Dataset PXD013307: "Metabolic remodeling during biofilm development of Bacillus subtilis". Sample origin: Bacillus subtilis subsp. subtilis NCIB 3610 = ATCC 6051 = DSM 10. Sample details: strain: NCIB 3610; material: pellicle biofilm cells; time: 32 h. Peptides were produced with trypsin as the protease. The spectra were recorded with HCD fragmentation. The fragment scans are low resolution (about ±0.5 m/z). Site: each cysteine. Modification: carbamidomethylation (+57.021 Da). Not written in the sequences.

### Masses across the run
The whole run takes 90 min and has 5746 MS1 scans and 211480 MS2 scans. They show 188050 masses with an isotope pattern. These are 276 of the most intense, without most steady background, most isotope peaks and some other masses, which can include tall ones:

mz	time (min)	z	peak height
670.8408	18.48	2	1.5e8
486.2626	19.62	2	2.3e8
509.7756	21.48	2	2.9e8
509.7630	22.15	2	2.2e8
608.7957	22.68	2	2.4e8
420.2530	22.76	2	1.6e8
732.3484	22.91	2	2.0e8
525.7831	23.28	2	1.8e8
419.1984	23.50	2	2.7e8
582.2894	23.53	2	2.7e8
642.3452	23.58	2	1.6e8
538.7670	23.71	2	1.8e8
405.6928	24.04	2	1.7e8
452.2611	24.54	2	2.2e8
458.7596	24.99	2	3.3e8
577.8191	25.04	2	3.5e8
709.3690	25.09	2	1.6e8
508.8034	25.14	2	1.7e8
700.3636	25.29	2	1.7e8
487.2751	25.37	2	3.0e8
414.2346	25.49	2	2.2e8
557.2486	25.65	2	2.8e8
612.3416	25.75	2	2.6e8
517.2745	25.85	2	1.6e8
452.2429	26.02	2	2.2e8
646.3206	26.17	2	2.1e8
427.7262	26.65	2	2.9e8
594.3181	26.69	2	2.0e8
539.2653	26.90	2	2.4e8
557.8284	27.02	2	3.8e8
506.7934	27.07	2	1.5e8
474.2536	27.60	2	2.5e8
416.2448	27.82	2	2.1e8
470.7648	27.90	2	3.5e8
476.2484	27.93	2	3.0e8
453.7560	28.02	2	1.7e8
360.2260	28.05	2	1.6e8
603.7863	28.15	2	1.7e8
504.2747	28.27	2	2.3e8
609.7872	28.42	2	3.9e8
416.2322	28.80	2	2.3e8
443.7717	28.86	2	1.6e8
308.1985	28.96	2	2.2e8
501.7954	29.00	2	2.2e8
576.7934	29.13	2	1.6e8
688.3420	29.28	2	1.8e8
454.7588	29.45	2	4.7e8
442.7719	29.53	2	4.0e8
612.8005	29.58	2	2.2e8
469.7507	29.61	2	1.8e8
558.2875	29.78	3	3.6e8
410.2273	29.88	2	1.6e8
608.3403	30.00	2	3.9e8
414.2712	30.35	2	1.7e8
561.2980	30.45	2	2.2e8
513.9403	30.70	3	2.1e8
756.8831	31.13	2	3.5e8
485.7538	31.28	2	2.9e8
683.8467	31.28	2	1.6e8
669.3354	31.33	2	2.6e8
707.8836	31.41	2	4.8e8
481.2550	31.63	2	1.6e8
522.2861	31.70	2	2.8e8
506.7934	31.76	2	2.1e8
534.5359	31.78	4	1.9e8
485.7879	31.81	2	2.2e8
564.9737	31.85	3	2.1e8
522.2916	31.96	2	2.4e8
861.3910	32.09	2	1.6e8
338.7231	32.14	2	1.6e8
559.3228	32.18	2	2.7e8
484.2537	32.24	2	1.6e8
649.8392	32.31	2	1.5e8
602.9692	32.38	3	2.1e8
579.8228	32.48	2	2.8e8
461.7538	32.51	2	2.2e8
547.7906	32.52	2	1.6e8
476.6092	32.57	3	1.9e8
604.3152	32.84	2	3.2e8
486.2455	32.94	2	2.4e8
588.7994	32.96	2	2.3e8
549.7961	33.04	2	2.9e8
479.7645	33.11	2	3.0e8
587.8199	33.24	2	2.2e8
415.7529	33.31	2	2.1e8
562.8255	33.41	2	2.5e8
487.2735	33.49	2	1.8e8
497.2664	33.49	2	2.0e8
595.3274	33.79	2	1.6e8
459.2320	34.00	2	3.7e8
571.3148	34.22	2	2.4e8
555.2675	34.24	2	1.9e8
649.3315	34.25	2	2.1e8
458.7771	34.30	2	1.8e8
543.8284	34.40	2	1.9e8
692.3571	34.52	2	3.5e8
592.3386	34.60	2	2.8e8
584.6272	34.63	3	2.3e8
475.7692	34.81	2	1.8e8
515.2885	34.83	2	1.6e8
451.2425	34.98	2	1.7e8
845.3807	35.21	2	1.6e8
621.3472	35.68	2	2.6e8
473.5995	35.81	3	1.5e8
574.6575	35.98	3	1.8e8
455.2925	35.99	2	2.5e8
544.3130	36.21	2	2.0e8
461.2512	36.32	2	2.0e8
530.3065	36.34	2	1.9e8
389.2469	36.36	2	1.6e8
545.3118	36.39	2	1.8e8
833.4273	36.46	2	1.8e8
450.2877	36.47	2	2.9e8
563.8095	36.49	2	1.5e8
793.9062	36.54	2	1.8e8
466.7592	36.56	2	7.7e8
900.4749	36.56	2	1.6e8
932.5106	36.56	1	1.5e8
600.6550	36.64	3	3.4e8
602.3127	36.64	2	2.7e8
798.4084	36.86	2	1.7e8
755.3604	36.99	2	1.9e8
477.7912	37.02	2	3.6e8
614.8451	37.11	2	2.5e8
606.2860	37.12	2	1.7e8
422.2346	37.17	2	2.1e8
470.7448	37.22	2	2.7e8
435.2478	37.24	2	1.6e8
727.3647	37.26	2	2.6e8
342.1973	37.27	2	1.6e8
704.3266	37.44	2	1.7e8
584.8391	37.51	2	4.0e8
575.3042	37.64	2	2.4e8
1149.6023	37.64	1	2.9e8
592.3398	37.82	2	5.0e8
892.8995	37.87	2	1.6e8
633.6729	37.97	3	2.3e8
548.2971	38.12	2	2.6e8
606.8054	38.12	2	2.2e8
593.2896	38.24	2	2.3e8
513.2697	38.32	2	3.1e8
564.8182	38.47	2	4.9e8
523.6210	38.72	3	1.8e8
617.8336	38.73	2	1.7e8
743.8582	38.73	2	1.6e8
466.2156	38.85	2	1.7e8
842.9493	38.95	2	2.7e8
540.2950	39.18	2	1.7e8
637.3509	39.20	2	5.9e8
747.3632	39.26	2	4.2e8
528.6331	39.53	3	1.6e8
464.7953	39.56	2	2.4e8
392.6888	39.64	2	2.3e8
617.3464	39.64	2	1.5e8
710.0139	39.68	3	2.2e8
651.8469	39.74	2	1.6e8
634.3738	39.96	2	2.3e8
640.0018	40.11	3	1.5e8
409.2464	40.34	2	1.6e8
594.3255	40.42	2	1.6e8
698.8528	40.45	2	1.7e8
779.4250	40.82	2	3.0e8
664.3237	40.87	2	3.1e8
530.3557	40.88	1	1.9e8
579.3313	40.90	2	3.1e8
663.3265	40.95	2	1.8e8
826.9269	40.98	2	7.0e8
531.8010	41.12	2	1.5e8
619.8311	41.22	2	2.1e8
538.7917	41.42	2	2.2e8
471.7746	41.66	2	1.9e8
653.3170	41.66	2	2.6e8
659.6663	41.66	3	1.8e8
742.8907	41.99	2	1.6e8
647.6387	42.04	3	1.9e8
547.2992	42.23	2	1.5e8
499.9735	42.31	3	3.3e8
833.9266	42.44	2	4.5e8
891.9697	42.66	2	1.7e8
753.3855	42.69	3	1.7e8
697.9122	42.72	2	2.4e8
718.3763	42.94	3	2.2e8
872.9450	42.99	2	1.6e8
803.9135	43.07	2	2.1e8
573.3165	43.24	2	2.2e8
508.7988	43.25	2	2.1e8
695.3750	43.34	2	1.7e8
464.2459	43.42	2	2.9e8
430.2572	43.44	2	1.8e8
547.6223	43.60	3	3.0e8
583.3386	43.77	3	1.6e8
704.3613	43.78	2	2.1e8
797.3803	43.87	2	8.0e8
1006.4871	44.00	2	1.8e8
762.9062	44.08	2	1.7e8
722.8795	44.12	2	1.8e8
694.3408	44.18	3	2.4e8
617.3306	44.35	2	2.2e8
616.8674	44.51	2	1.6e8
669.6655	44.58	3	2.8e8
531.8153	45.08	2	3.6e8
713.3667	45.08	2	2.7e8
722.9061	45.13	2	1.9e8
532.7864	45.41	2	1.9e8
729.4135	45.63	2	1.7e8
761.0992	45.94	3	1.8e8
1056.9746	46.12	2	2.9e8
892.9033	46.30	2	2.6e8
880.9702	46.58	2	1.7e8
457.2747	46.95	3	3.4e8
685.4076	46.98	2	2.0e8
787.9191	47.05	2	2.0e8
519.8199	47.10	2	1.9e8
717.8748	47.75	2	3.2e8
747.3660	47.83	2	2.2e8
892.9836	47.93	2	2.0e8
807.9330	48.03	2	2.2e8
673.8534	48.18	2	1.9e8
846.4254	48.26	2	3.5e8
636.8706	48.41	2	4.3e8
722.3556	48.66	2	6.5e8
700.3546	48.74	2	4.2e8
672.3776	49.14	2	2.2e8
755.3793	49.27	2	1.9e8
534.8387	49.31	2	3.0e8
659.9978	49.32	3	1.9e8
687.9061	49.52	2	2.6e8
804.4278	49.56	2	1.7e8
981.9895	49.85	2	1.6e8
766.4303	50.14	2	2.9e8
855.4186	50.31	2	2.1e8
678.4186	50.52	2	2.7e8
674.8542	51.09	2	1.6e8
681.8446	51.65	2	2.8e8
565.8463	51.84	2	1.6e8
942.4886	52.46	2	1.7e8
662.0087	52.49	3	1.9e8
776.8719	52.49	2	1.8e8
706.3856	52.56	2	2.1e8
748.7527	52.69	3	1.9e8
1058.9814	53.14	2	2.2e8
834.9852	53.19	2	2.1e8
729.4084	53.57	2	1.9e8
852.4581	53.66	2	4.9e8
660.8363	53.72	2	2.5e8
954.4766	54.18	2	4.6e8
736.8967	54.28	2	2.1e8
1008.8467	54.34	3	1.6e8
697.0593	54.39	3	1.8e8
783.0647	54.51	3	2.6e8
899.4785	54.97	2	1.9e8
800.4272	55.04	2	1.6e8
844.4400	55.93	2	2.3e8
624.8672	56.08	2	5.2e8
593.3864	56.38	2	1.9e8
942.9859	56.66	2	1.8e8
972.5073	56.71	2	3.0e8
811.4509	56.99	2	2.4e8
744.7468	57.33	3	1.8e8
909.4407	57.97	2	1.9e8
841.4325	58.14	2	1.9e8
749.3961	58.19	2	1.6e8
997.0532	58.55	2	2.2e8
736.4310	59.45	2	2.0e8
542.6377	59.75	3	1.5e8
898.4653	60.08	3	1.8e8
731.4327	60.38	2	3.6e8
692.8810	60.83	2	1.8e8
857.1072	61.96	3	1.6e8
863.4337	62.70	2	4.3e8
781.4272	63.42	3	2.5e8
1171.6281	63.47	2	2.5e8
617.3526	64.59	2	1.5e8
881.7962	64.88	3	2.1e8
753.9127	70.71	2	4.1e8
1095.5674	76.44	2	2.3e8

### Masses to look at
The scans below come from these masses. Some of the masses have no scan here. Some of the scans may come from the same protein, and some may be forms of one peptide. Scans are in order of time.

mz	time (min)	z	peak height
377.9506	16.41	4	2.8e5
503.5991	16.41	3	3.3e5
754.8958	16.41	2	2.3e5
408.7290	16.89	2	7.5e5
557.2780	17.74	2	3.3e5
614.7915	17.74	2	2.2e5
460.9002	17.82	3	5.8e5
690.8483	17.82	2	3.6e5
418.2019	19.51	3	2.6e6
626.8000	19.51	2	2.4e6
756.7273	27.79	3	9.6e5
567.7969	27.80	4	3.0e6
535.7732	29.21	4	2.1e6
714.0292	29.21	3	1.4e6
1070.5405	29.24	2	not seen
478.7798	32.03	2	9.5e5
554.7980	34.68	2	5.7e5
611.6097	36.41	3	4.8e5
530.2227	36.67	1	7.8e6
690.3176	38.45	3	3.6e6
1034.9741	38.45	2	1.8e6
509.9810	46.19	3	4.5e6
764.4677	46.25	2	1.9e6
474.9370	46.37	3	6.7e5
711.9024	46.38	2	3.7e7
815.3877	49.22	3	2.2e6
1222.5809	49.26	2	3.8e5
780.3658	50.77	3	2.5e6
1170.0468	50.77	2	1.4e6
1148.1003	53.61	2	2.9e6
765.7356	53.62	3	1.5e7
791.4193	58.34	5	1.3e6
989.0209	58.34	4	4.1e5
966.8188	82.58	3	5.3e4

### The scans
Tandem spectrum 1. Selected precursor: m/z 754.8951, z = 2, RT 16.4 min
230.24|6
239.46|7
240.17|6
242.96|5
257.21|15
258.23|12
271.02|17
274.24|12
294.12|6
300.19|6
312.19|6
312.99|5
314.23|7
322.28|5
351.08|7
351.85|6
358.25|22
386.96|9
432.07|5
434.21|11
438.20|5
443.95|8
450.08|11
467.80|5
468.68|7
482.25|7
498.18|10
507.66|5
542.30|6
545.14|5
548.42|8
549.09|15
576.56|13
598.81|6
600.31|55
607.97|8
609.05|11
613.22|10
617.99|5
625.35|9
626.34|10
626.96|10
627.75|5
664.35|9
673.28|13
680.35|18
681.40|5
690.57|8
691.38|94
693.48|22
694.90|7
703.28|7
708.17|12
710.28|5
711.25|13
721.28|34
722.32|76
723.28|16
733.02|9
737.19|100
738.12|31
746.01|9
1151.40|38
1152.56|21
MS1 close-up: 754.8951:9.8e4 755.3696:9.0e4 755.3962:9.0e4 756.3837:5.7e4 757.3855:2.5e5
Potential peptides:
* KKTPNEADEIAHR (confidence 0.99)
Protein: DEAD-box ATP-dependent RNA helicase CshB (cshB, P54475)
Fragment ions: 240.17 -> b2-NH3, 257.21 -> b2, 294.12 -> y2-H2O, 312.19 -> y2, 358.25 -> b3, 438.20 -> b4-NH3, 576.56 -> y10(2+), 625.35 -> y5, 626.96 -> y11(2+), 680.35 -> b6-H2O, 746.01 -> parent-H2O(2+), 1151.40 -> y10, 1152.56 -> y10 13C

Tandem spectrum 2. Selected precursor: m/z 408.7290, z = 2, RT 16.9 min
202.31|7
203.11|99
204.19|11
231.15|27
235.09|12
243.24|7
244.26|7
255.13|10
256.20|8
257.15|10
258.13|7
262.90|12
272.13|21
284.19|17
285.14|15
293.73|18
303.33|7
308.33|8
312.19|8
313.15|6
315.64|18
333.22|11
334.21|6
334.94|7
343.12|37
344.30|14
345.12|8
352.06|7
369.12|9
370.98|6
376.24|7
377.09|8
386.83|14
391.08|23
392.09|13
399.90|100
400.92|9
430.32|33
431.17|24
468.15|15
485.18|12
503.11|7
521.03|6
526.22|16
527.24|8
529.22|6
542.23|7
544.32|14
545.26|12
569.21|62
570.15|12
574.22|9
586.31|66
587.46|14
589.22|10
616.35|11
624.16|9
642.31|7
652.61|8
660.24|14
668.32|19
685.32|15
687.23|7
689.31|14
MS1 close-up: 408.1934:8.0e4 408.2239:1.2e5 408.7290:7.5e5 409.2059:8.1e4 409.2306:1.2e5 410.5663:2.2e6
Potential peptides: none found

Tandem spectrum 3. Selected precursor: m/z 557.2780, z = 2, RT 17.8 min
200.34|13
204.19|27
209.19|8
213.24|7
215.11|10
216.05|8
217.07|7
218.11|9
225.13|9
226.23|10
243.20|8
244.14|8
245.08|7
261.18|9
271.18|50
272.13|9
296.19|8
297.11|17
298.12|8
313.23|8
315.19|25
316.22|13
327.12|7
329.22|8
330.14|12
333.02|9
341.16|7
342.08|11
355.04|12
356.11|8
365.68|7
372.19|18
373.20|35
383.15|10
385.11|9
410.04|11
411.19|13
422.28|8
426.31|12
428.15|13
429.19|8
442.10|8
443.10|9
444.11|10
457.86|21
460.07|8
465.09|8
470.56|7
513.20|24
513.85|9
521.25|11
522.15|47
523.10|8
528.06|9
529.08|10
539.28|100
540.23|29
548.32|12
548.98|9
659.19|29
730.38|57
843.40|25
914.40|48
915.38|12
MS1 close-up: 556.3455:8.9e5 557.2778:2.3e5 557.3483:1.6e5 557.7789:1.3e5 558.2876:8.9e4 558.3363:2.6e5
Potential peptides:
* AQAIAHGCTGK (confidence 0.99)
Protein: Argininosuccinate synthase (argG, O34347)
Fragment ions: 204.19 -> y2, 243.20 -> a3, 271.18 -> b3, 330.14 -> y6(2+), 365.68 -> y7(2+), 422.28 -> y8(2+), 457.86 -> y9(2+), 465.09 -> y4, 522.15 -> y5, 523.10 -> y5 13C, 548.32 -> parent-H2O(2+), 659.19 -> y6, 730.38 -> y7, 843.40 -> y8, 914.40 -> y9, 915.38 -> y9 13C

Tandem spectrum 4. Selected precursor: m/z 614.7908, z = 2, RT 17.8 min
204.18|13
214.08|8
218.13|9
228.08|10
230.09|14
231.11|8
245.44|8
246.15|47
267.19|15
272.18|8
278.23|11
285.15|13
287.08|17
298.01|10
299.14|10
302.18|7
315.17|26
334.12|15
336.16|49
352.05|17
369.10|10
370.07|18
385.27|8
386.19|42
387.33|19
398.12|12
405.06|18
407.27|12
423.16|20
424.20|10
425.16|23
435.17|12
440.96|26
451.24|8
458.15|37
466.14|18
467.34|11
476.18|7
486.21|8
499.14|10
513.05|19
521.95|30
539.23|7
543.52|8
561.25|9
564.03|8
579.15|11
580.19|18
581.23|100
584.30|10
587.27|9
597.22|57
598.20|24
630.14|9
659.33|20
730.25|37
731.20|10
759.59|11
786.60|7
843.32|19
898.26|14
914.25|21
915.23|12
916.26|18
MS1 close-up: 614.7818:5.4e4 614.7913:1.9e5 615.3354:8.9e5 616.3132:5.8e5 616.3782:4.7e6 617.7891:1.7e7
Against scan 3, this peptide measures about 115.03 Da heavier. The two peak together, so the shorter may have broken off the longer in the ion source. The peaks in common include scan 3's y2, y6, y7, y8, y9 and y9(2+). Moved by the same mass: scan 3's b3 to 386.19 (b4 here).
Potential peptides:
* DAQAIAHGCTGK (confidence 0.99)
Protein: Argininosuccinate synthase (argG, O34347)
Fragment ions: 204.18 -> y2, 287.08 -> a3 or y3-H2O, 298.01 -> b3-NH3, 315.17 -> b3, 369.10 -> b4-NH3, 386.19 -> b4, 458.15 -> y9(2+), 499.14 -> b5, 521.95 -> y10(2+) or y5, 659.33 -> y6, 730.25 -> y7, 731.20 -> y7 13C, 843.32 -> y8, 914.25 -> y9, 915.23 -> y9 13C

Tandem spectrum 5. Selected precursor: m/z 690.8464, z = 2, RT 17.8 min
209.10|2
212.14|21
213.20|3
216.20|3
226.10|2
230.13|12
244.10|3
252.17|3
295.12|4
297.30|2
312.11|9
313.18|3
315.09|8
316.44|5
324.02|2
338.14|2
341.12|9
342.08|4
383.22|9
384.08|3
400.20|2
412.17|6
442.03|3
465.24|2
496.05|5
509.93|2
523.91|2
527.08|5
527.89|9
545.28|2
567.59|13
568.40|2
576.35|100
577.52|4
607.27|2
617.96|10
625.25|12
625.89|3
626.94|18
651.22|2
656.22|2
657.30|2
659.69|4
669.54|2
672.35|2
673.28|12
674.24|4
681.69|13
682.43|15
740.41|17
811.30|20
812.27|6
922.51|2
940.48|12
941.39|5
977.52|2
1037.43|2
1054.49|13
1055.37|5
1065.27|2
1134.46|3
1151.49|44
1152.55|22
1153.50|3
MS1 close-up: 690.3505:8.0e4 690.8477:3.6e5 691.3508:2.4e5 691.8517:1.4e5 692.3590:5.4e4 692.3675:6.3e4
Compared with scan 1, the neutral mass is about 128.10 Da lighter. The peaks in common include that scan's y2, y5, y10, y10(2+) and y11(2+). Shifted by that mass: scan 1's b3 to 230.13 (b2 here).
Potential peptides:
* KTPNEADEIAHR (confidence 0.99)
Protein: DEAD-box ATP-dependent RNA helicase CshB (cshB, P54475)
Fragment ions: 212.14 -> b2-H2O, 230.13 -> b2, 295.12 -> y2-NH3, 312.11 -> y2, 383.22 -> y3, 527.89 -> y9(2+), 576.35 -> y10(2+), 607.27 -> y5-H2O, 617.96 -> y11-H2O(2+), 625.25 -> y5, 626.94 -> y11(2+), 681.69 -> parent-H2O(2+), 740.41 -> y6, 811.30 -> y7, 812.27 -> y7 13C, 922.51 -> y8-H2O, 940.48 -> y8, 941.39 -> y8 13C, 1037.43 -> y9-NH3, 1054.49 -> y9, 1055.37 -> y9 13C, 1134.46 -> y10-NH3, 1151.49 -> y10, 1152.55 -> y10 13C

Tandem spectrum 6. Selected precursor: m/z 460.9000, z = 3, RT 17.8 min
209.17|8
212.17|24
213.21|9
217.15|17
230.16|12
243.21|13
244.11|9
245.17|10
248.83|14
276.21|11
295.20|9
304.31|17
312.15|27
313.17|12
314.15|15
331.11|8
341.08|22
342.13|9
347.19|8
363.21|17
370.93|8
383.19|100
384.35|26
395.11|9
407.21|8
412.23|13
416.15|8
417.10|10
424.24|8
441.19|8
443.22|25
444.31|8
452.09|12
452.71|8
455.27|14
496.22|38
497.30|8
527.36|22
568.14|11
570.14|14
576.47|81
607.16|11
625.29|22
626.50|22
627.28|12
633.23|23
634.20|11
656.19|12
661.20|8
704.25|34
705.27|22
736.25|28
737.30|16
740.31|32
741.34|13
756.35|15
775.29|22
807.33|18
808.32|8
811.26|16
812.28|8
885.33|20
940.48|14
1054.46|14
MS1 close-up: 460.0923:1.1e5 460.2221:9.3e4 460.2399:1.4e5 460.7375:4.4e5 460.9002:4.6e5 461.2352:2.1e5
The same neutral mass as scan 5, in a different charge state and at about the same time. The peaks in common include that scan's y2, y3, y5, y6, y7, y8, y9 and y10(2+).
Potential peptides:
* KTPNEADEIAHR (confidence 0.99)
Protein: DEAD-box ATP-dependent RNA helicase CshB (cshB, P54475)
Fragment ions: 230.16 -> b2, 248.83 -> y4(2+), 312.15 -> y2, 370.93 -> y6(2+), 383.19 -> y3, 384.35 -> y3 13C, 441.19 -> b4, 443.22 -> b8(2+), 496.22 -> y4, 497.30 -> y4 13C, 570.14 -> b5, 576.47 -> y10(2+), 625.29 -> y5, 740.31 -> y6, 741.34 -> y6 13C, 756.35 -> b7, 811.26 -> y7, 812.28 -> y7 13C, 885.33 -> b8, 940.48 -> y8, 1054.46 -> y9

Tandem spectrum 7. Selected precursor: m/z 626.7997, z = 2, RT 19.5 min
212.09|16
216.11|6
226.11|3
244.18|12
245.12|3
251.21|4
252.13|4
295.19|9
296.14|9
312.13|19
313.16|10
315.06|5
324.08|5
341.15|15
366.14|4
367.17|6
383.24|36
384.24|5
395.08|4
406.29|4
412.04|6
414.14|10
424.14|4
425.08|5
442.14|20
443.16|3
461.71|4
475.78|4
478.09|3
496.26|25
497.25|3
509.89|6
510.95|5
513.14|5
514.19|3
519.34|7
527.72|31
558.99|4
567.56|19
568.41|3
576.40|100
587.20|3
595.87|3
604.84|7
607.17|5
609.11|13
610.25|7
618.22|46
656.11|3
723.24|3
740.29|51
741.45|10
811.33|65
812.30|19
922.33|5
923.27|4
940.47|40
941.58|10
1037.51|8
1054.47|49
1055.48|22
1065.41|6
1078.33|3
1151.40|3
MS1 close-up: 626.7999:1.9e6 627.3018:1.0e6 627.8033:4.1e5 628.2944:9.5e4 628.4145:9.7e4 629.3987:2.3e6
Relative to scan 6, this peptide measures about 128.09 Da lighter. The peaks in common include scan 6's y2, y3, y4, y6, y7, y8, y9 and y10(2+). Shifted by that mass: scan 6's b4 to 313.16 (b3 here), b5 to 442.14 (b4 here).
Potential peptides:
* TPNEADEIAHR (confidence 0.99)
Protein: DEAD-box ATP-dependent RNA helicase CshB (cshB, P54475)
Fragment ions: 295.19 -> b3-H2O or y2-NH3, 296.14 -> b3-NH3, 312.13 -> y2, 313.16 -> b3, 366.14 -> y3-NH3, 383.24 -> y3, 384.24 -> y3 13C, 406.29 -> y7(2+), 414.14 -> a4, 424.14 -> b4-H2O, 425.08 -> b4-NH3, 442.14 -> b4, 443.16 -> b4 13C, 496.26 -> y4, 497.25 -> y4 13C, 513.14 -> b5, 527.72 -> y9(2+), 576.40 -> y10(2+), 618.22 -> parent-H2O(2+), 723.24 -> y6-NH3, 740.29 -> y6, 741.45 -> y6 13C, 811.33 -> y7, 812.30 -> y7 13C, 922.33 -> y8-H2O, 923.27 -> y8-H2O 13C, 940.47 -> y8, 941.58 -> y8 13C, 1037.51 -> y9-NH3, 1054.47 -> y9, 1055.48 -> y9 13C, 1078.33 -> b10

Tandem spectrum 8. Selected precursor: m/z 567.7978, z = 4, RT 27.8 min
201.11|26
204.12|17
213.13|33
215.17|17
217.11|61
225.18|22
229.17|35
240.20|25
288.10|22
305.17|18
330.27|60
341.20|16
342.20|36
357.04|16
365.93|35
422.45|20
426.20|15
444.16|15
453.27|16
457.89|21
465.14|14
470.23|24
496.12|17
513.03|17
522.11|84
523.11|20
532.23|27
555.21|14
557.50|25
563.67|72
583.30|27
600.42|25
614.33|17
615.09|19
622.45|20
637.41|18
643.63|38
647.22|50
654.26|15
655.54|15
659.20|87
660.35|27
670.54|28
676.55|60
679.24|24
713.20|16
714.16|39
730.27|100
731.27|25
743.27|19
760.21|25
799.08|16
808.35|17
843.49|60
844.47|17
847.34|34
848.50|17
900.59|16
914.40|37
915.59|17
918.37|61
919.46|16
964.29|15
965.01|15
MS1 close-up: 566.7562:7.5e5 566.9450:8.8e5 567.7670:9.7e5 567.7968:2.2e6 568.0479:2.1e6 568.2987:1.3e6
Relative to scan 4, this peptide measures about 1039.60 Da heavier. Recurring here: that scan's y2, y6, y7, y9 and y9(2+).
Potential peptides:
* KLVEIAEKEDAQAIAHGCTGK (confidence 0.99)
Protein: Argininosuccinate synthase (argG, O34347)
Fragment ions: 204.12 -> y2, 288.10 -> y3-NH3, 305.17 -> y3, 330.27 -> y6(2+), 341.20 -> b3, 453.27 -> y13(3+) or b4-NH3, 457.89 -> y9(2+), 465.14 -> y4, 470.23 -> b4, 522.11 -> y5, 523.11 -> y5 13C, 557.50 -> y11(2+), 583.30 -> b5, 643.63 -> y18(3+), 654.26 -> b6, 659.20 -> y6, 660.35 -> y6 13C, 676.55 -> y19(3+), 679.24 -> y13(2+), 713.20 -> y7-NH3 or b13(2+), 714.16 -> y20(3+), 730.27 -> y7, 731.27 -> y7 13C, 743.27 -> y14(2+), 808.35 -> y15(2+), 843.49 -> y16(2+) or y8, 914.40 -> y9, 915.59 -> y9 13C

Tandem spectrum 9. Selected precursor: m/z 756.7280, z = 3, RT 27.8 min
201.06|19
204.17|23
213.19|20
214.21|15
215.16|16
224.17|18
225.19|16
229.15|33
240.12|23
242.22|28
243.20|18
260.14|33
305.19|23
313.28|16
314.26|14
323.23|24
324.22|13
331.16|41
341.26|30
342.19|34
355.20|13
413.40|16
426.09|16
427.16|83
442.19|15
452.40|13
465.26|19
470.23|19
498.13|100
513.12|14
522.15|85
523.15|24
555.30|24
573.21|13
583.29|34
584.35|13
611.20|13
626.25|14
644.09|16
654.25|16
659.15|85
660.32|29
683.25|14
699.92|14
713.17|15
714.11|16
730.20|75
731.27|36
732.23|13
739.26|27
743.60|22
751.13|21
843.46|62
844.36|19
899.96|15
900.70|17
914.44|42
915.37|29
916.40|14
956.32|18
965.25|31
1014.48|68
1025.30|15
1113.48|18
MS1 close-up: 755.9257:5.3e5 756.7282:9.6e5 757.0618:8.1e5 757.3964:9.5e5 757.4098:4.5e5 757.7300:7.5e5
The same neutral mass as scan 8, at another charge and at about the same time. Recurring here: that scan's y2, y3, y4, y5, y6, y7, y9 and y14(2+).
Potential peptides:
* KLVEIAEKEDAQAIAHGCTGK (confidence 0.99)
Protein: Argininosuccinate synthase (argG, O34347)
Fragment ions: 204.17 -> y2, 224.17 -> b2-H2O, 242.22 -> b2, 305.19 -> y3, 313.28 -> a3, 323.23 -> b3-H2O, 341.26 -> b3, 452.40 -> b12(3+) or b4-H2O, 465.26 -> y4, 470.23 -> b4, 522.15 -> y5, 523.15 -> y5 13C, 583.29 -> b5, 584.35 -> b5 13C, 654.25 -> b6, 659.15 -> y6, 660.32 -> y6 13C, 730.20 -> y7, 731.27 -> y7 13C, 743.60 -> y14(2+), 843.46 -> y8 or y16(2+), 899.96 -> y17(2+), 914.44 -> y9, 915.37 -> y9 13C, 1014.48 -> y19(2+), 1113.48 -> y11

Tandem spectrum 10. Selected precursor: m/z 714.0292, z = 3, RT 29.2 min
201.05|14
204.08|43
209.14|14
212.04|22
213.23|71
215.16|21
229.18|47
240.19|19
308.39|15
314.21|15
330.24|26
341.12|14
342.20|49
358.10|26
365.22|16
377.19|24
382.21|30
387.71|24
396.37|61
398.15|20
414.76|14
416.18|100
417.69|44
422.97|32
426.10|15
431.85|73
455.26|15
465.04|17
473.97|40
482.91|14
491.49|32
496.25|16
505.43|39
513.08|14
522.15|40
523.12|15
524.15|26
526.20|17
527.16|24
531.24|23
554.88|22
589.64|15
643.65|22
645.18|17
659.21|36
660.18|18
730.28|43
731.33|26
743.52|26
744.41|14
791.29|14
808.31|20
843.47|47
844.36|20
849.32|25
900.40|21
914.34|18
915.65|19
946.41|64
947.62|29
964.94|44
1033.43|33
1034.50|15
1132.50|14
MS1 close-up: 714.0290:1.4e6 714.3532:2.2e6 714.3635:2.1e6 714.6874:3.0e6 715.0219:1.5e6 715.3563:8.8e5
Compared with scan 8, this peptide measures about 128.10 Da lighter. Shared peaks include that scan's y4, y5, y6, y6(2+), y7, y9, y14(2+) and y15(2+). Moved by the same mass: that scan's b3 to 213.23 (b2 here), b4 to 342.20 (b3 here), b5 to 455.26 (b4 here), b6 to 526.20 (b5 here).
Potential peptides:
* LVEIAEKEDAQAIAHGCTGK (confidence 0.99)
Protein: Argininosuccinate synthase (argG, O34347)
Fragment ions: 204.08 -> y2, 213.23 -> b2, 314.21 -> a3, 330.24 -> y6(2+), 342.20 -> b3, 455.26 -> b4, 465.04 -> y4, 522.15 -> y5, 523.12 -> y5 13C, 526.20 -> b5, 659.21 -> y6, 660.18 -> y6 13C, 730.28 -> y7, 731.33 -> y7 13C, 743.52 -> y14(2+), 808.31 -> y15(2+), 843.47 -> y16(2+) or y8, 900.40 -> y17(2+), 914.34 -> y9, 964.94 -> y18(2+)

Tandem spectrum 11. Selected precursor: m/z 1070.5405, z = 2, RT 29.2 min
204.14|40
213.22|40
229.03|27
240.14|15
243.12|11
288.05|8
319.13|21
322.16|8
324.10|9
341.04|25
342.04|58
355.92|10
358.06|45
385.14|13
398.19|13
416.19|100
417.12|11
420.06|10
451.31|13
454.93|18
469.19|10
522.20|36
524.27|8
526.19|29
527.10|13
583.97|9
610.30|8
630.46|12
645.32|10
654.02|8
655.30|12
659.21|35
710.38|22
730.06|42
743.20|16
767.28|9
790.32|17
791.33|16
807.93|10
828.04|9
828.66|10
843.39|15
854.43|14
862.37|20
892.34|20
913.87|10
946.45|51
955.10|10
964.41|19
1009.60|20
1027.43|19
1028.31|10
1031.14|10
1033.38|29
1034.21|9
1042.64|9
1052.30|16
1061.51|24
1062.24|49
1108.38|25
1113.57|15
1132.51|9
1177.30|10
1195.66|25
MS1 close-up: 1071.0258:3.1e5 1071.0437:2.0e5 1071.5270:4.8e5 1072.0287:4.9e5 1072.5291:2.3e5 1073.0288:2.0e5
Same neutral mass as scan 10, at another charge and at about the same time. Recurring here: that scan's b2, b3, b5, y2, y5, y6, y7 and y15(2+).
Potential peptides:
* LVEIAEKEDAQAIAHGCTGK (confidence 0.99)
Protein: Argininosuccinate synthase (argG, O34347)
Fragment ions: 204.14 -> y2, 213.22 -> b2, 288.05 -> y3-NH3, 324.10 -> b3-H2O, 342.04 -> b3, 522.20 -> y5, 526.19 -> b5, 527.10 -> b5 13C, 655.30 -> b6, 659.21 -> y6, 730.06 -> y7, 807.93 -> y15(2+), 843.39 -> y8, 964.41 -> y18(2+), 1027.43 -> b9, 1028.31 -> b9 13C, 1061.51 -> parent-H2O(2+), 1113.57 -> y11

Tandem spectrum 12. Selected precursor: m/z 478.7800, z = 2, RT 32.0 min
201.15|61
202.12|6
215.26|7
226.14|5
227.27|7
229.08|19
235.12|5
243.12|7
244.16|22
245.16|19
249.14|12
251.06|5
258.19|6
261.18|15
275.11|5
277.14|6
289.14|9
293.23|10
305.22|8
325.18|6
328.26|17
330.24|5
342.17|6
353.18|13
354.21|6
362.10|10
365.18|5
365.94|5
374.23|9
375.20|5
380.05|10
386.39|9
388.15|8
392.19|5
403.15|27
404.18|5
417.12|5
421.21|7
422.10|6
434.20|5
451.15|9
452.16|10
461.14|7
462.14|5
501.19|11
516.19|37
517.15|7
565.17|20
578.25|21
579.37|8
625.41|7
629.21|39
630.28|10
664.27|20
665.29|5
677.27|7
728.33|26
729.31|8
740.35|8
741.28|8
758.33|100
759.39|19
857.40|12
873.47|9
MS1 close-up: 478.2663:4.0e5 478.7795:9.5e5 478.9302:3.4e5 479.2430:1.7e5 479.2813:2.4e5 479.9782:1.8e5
Potential peptides:
* VVELLNGGR (confidence 0.99)
Protein: Uncharacterized zinc-type alcohol dehydrogenase-like protein YjmD (yjmD, O35045)
Fragment ions: 289.14 -> y3, 403.15 -> y4, 404.18 -> y4 13C, 516.19 -> y5, 517.15 -> y5 13C, 629.21 -> y6, 630.28 -> y6 13C, 740.35 -> y7-H2O, 758.33 -> y7, 759.39 -> y7 13C, 857.40 -> y8

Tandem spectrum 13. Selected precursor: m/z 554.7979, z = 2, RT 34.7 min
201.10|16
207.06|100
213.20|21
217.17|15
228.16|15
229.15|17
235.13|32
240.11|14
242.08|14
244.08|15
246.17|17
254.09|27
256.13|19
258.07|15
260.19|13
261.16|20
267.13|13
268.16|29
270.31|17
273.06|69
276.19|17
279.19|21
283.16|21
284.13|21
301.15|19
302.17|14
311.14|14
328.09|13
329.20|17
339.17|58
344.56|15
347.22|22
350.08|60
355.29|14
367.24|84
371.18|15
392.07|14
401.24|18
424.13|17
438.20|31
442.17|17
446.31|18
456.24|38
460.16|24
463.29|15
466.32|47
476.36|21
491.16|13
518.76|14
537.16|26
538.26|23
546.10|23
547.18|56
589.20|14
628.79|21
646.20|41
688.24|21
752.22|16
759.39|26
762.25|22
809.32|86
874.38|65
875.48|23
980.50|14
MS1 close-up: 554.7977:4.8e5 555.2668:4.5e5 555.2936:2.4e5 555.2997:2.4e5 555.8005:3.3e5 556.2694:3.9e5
Potential peptides:
* AYDLVTAEVK (confidence 0.99)
Protein: Uncharacterized zinc-type alcohol dehydrogenase-like protein YjmD (yjmD, O35045)
Fragment ions: 207.06 -> a2, 235.13 -> b2, 246.17 -> y2, 350.08 -> b3, 438.20 -> y8(2+), 446.31 -> y4, 547.18 -> y5, 646.20 -> y6, 759.39 -> y7, 874.38 -> y8, 875.48 -> y8 13C

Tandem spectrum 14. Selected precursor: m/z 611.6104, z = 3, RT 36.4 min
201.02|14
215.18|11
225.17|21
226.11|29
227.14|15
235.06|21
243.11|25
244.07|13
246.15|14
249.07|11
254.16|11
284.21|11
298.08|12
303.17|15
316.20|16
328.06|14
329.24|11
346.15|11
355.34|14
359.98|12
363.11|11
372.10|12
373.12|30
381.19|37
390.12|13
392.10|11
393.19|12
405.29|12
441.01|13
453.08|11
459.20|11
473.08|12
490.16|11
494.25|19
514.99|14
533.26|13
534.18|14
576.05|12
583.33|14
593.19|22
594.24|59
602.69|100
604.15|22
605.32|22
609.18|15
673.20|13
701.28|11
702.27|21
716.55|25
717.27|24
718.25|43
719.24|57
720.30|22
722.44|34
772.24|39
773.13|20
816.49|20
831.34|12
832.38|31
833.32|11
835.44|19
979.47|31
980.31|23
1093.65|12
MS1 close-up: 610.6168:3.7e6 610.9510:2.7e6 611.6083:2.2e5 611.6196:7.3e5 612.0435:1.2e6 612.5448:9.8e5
Potential peptides: no peptide assigned

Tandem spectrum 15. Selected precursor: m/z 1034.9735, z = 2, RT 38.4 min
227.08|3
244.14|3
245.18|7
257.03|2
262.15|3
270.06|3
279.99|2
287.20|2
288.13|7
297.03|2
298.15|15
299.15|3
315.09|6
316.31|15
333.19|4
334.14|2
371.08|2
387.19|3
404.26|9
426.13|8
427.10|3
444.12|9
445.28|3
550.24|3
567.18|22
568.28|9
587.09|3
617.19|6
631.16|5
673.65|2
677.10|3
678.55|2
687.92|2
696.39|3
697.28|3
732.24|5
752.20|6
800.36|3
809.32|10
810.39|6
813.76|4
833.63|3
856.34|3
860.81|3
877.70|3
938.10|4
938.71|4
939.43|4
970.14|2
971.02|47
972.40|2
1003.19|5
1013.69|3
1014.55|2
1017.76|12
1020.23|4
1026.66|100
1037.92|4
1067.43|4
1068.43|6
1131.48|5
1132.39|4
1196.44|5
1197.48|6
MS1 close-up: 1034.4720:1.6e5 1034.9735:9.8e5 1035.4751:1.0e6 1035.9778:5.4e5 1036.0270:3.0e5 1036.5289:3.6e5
Potential peptides:
* EWQWSREEEIEYAASR (confidence 0.99)
Protein: Argininosuccinate synthase (argG, O34347)
Fragment ions: 244.14 -> y2-H2O, 262.15 -> y2, 288.13 -> a2, 298.15 -> b2-H2O, 315.09 -> y3-H2O, 333.19 -> y3, 387.19 -> y4-NH3, 404.26 -> y4, 426.13 -> b3-H2O, 444.12 -> b3, 445.28 -> b3 13C, 550.24 -> y5-NH3, 567.18 -> y5, 568.28 -> y5 13C, 696.39 -> y6, 809.32 -> y7, 810.39 -> y7 13C, 856.34 -> b6-NH3, 1067.43 -> y9, 1131.48 -> b8, 1132.39 -> b8 13C, 1196.44 -> y10

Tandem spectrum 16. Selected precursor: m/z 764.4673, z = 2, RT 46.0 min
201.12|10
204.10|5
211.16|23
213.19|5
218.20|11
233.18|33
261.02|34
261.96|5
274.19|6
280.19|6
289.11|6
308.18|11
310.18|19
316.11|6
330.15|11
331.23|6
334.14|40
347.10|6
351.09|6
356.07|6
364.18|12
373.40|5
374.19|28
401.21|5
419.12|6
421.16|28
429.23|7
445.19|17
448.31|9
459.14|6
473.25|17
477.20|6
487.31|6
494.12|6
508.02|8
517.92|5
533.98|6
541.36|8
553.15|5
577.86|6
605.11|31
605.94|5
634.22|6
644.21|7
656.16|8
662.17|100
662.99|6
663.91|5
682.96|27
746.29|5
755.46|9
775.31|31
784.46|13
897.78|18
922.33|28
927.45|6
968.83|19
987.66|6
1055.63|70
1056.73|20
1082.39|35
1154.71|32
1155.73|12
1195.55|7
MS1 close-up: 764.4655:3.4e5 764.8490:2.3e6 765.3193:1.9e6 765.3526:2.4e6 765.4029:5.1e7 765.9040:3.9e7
Potential peptides:
* YPLVSALSRPLIAK (confidence 0.99)
Protein: Argininosuccinate synthase (argG, O34347)
Fragment ions: 201.12 -> y2-NH3, 218.20 -> y2, 233.18 -> a2, 261.02 -> b2, 331.23 -> y3, 374.19 -> b3, 445.19 -> a4, 473.25 -> b4, 541.36 -> y5, 577.86 -> y11(2+), 682.96 -> y13(2+), 755.46 -> parent-H2O(2+), 784.46 -> y7, 987.66 -> b9, 1055.63 -> y10, 1056.73 -> y10 13C, 1154.71 -> y11, 1155.73 -> y11 13C

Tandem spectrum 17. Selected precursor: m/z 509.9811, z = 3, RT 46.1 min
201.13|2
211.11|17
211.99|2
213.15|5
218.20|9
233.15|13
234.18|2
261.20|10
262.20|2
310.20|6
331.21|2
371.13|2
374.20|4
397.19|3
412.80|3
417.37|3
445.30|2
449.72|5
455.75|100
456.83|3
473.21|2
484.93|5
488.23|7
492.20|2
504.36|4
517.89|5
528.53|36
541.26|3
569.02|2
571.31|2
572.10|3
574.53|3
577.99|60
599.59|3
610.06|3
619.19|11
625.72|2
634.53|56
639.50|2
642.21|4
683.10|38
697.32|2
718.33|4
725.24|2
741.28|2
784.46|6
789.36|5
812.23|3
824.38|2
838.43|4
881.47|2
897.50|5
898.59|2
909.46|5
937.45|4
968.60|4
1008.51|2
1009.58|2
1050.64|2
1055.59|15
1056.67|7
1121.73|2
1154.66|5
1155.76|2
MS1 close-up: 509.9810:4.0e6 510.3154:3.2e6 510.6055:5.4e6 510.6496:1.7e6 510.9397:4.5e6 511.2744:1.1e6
The same neutral mass as scan 16, in a different charge state and at about the same time. The peaks in common include scan 16's y2, y3, y5, y7, y10, y11, y11(2+) and y13(2+).
Potential peptides:
* YPLVSALSRPLIAK (confidence 0.99)
Protein: Argininosuccinate synthase (argG, O34347)
Fragment ions: 218.20 -> y2, 233.15 -> a2, 261.20 -> b2, 331.21 -> y3, 374.20 -> b3, 455.75 -> y13(3+), 473.21 -> b4, 484.93 -> y9(2+), 528.53 -> y10(2+), 541.26 -> y5, 577.99 -> y11(2+), 634.53 -> y12(2+), 683.10 -> y13(2+), 784.46 -> y7, 897.50 -> y8, 898.59 -> y8 13C, 968.60 -> y9, 1055.59 -> y10, 1056.67 -> y10 13C, 1154.66 -> y11, 1155.76 -> y11 13C

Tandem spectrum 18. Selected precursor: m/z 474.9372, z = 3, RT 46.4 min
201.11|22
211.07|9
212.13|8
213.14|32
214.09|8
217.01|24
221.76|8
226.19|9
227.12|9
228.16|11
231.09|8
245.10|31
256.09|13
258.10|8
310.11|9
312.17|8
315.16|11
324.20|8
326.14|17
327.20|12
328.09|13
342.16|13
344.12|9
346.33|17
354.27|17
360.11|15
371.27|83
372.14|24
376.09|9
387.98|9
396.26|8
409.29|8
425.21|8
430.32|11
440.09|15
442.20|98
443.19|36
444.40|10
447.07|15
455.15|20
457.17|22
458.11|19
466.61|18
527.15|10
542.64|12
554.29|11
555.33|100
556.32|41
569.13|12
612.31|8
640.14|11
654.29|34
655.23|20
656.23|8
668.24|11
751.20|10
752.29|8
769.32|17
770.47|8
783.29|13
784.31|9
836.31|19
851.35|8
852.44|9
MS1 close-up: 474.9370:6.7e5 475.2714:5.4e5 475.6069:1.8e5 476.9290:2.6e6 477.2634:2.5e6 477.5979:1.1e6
Potential peptides:
* SLNPDLEVIAPVR (confidence 0.99)
Protein: Argininosuccinate synthase (argG, O34347)
Fragment ions: 201.11 -> b2, 221.76 -> y4(2+), 256.09 -> y2-H2O, 315.16 -> b3, 371.27 -> y3, 372.14 -> y3 13C, 425.21 -> y4-NH3, 442.20 -> y4, 443.19 -> y4 13C, 555.33 -> y5, 556.32 -> y5 13C, 654.29 -> y6, 769.32 -> b7, 770.47 -> b7 13C, 851.35 -> b8-NH3

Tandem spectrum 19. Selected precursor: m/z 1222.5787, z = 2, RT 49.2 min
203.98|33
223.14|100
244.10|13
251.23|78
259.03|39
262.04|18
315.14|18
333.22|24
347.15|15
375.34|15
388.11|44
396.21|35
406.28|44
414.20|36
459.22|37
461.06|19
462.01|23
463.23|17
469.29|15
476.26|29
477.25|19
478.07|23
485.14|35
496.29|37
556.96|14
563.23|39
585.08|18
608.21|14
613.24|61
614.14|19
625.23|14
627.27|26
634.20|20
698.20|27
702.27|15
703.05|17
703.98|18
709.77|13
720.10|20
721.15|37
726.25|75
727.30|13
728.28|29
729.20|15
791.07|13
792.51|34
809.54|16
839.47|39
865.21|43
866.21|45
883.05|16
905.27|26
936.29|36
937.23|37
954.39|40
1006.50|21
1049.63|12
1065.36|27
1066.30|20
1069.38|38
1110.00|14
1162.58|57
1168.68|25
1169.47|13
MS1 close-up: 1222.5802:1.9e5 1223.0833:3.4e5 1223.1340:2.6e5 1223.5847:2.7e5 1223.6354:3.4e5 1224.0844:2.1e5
Potential peptides:
* EEFAQDYALISLQAHTMYEGK (confidence 0.99)
Protein: Argininosuccinate synthase (argG, O34347)
Fragment ions: 203.98 -> y2, 259.03 -> b2, 315.14 -> y3-H2O, 333.22 -> y3, 388.11 -> b3-H2O, 406.28 -> b3, 459.22 -> b4-H2O, 496.29 -> y4, 627.27 -> y5, 702.27 -> b6-H2O, 703.05 -> b6-NH3, 720.10 -> b6, 728.28 -> y6, 729.20 -> y6 13C, 865.21 -> y7, 866.21 -> b7-NH3, 883.05 -> b7, 936.29 -> y8, 937.23 -> b8-NH3, 954.39 -> b8

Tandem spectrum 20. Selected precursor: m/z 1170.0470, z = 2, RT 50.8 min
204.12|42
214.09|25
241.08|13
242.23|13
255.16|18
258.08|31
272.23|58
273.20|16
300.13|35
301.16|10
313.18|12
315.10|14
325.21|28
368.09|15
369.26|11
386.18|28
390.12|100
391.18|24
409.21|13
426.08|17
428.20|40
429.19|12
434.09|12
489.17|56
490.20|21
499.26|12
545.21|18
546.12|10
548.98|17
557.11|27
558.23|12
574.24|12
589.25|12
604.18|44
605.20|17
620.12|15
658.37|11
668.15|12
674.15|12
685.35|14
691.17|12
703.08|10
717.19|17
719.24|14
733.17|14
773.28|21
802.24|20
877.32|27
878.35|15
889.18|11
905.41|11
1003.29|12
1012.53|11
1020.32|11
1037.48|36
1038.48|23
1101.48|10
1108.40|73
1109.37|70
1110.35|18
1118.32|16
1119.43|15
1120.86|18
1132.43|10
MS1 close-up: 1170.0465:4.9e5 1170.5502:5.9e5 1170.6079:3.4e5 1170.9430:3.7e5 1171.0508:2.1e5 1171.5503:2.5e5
Potential peptides:
* WLQEQGYNVIACCLDVGEGK (confidence 0.99)
Protein: Argininosuccinate synthase (argG, O34347)
Fragment ions: 204.12 -> y2, 272.23 -> a2, 300.13 -> b2, 315.10 -> y3-H2O, 390.12 -> y4, 391.18 -> y4 13C, 428.20 -> b3, 429.19 -> b3 13C, 489.17 -> y5, 490.20 -> y5 13C, 557.11 -> b4, 558.23 -> b4 13C, 604.18 -> y6, 605.20 -> y6 13C, 668.15 -> b5-NH3, 685.35 -> b5, 717.19 -> y7, 877.32 -> y8, 878.35 -> y8 13C, 905.41 -> b7, 1020.32 -> y9-NH3 or y18(2+), 1037.48 -> y9, 1038.48 -> y9 13C, 1101.48 -> b9-NH3, 1108.40 -> y10, 1118.32 -> b9

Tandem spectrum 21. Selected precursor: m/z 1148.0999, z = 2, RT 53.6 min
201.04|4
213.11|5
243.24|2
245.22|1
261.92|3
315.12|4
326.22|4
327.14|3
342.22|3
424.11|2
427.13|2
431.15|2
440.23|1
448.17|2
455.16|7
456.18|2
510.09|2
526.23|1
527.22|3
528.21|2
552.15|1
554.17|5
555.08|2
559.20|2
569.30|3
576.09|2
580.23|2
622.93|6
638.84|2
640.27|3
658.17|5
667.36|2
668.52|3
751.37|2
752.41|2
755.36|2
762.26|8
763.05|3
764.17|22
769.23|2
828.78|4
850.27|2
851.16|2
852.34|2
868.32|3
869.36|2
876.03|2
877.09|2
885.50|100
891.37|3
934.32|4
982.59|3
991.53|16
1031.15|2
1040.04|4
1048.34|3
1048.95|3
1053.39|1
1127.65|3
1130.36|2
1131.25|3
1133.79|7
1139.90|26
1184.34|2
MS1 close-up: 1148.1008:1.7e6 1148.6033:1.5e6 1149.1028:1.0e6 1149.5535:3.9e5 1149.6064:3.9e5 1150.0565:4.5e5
Against scan 18, this peptide measures about 872.40 Da heavier. The peaks in common include that scan's b2, b3 and b7.
Potential peptides:
* SLNPDLEVIAPVREWQWSR (confidence 0.99)
Protein: Argininosuccinate synthase (argG, O34347)
Fragment ions: 201.04 -> b2, 315.12 -> b3, 431.15 -> y3-NH3, 448.17 -> y3, 527.22 -> b5, 528.21 -> b5 13C, 640.27 -> b6, 751.37 -> b7-H2O, 762.26 -> y5, 764.17 -> y12(2+), 769.23 -> b7, 868.32 -> b8, 869.36 -> b8 13C, 891.37 -> y6, 1139.90 -> parent-NH3(2+)

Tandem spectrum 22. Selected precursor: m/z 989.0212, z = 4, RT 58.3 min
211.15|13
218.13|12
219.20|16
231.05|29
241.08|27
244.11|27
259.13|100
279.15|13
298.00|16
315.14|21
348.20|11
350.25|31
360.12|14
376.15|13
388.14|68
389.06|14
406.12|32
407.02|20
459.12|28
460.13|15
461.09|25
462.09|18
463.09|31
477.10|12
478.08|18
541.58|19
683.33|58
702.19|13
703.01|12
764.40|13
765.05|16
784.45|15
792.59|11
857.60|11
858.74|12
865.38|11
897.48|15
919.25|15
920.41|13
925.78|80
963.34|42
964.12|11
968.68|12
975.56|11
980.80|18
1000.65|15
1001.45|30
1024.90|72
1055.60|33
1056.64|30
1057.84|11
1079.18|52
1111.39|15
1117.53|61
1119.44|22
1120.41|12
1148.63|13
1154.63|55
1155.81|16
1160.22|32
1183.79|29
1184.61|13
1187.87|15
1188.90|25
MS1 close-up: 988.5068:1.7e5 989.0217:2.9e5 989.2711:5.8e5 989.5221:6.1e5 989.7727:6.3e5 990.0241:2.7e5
Against scan 17, this peptide measures about 2425.13 Da heavier. Shared peaks include scan 17's y2, y7, y8, y9, y10 and y11.
Potential peptides:
* EEFAQDYALISLQAHTMYEGKYPLVSALSRPLIAK (confidence 0.99)
Protein: Argininosuccinate synthase (argG, O34347)
Fragment ions: 218.13 -> y2, 231.05 -> a2, 241.08 -> b2-H2O, 259.13 -> b2, 388.14 -> b3-H2O, 389.06 -> b3-H2O 13C, 406.12 -> b3, 459.12 -> b4-H2O, 477.10 -> b4, 702.19 -> b6-H2O, 764.40 -> y14(2+), 784.45 -> y7, 858.74 -> y23(3+) or b15(2+), 865.38 -> b7-H2O, 897.48 -> y8, 968.68 -> y9, 1000.65 -> y27(3+), 1055.60 -> y10, 1119.44 -> y20(2+), 1154.63 -> y11, 1155.81 -> y11 13C, 1187.87 -> y21(2+)

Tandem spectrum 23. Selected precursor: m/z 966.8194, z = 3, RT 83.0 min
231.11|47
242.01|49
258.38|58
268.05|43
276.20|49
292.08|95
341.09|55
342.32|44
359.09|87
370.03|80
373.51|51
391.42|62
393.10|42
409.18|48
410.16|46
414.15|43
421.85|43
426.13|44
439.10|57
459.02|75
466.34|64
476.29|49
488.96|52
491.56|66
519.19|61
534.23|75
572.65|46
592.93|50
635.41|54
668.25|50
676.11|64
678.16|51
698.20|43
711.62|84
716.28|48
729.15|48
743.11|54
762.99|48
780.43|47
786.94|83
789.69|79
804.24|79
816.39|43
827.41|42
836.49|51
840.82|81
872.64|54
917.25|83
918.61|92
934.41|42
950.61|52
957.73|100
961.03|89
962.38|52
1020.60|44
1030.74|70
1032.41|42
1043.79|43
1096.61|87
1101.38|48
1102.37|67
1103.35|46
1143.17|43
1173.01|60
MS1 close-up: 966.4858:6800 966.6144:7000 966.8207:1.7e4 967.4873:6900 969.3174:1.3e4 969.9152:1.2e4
Potential peptides:
* GYAVGQFNLNNLEFTQAILQAAEEEK at M+1 (confidence 0.90)
Protein: Probable fructose-bisphosphate aldolase (fbaA, P13243)
Fragment ions: 276.20 -> y2, 292.08 -> b3, 534.23 -> y4, 676.11 -> y6, 804.24 -> y7, 917.25 -> y8 or y16(2+), 934.41 -> b17(2+), 1030.74 -> y9 or y18(2+), 1101.38 -> y10

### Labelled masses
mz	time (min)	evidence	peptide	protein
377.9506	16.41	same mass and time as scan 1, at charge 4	KKTPNEADEIAHR	cshB
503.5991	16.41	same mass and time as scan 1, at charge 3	KKTPNEADEIAHR	cshB
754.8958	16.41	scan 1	KKTPNEADEIAHR	cshB
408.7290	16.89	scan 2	not assigned	-
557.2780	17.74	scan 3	AQAIAHGCTGK	argG
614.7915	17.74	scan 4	DAQAIAHGCTGK	argG
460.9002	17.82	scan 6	KTPNEADEIAHR	cshB
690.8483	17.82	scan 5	KTPNEADEIAHR	cshB
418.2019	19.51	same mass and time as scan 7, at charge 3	TPNEADEIAHR	cshB
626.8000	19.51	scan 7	TPNEADEIAHR	cshB
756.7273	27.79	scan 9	KLVEIAEKEDAQAIAHGCTGK	argG
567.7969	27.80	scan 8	KLVEIAEKEDAQAIAHGCTGK	argG
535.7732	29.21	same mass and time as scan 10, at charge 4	LVEIAEKEDAQAIAHGCTGK	argG
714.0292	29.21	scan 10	LVEIAEKEDAQAIAHGCTGK	argG
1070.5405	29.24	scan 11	LVEIAEKEDAQAIAHGCTGK	argG
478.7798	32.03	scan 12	VVELLNGGR	yjmD
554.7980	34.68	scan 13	AYDLVTAEVK	yjmD
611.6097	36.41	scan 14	not assigned	-
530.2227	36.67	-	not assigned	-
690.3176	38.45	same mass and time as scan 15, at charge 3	EWQWSREEEIEYAASR	argG
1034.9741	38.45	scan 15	EWQWSREEEIEYAASR	argG
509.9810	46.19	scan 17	YPLVSALSRPLIAK	argG
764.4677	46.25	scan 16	YPLVSALSRPLIAK	argG
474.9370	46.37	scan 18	SLNPDLEVIAPVR	argG
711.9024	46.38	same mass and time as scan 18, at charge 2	SLNPDLEVIAPVR	argG
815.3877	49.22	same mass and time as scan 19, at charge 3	EEFAQDYALISLQAHTMYEGK	argG
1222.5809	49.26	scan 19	EEFAQDYALISLQAHTMYEGK	argG
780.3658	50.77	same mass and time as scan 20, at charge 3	WLQEQGYNVIACCLDVGEGK	argG
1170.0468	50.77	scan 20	WLQEQGYNVIACCLDVGEGK	argG
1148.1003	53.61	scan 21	SLNPDLEVIAPVREWQWSR	argG
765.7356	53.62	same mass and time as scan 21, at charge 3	SLNPDLEVIAPVREWQWSR	argG
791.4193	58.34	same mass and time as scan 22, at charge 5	EEFAQDYALISLQAHTMYEGKYPLVSALSRPLIAK	argG
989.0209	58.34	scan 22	EEFAQDYALISLQAHTMYEGKYPLVSALSRPLIAK	argG
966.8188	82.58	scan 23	GYAVGQFNLNNLEFTQAILQAAEEEK at M+1	fbaA

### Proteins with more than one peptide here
- Scans 1, 5, 6 and 7: 3 peptides of DEAD-box ATP-dependent RNA helicase CshB (cshB, P54475). These scans cover residues 390-402 of its 438 residues.
- Scans 3, 4, 8, 9, 10, 11, 15, 16, 17, 18, 19, 20, 21 and 22: 11 peptides of Argininosuccinate synthase (argG, O34347). These scans cover residues 23-42, 66-121 and 134-162 of its 403 residues.
- Scans 12 and 13: 2 peptides of Uncharacterized zinc-type alcohol dehydrogenase-like protein YjmD (yjmD, O35045). These scans cover residues 9-18 and 293-301 of its 339 residues.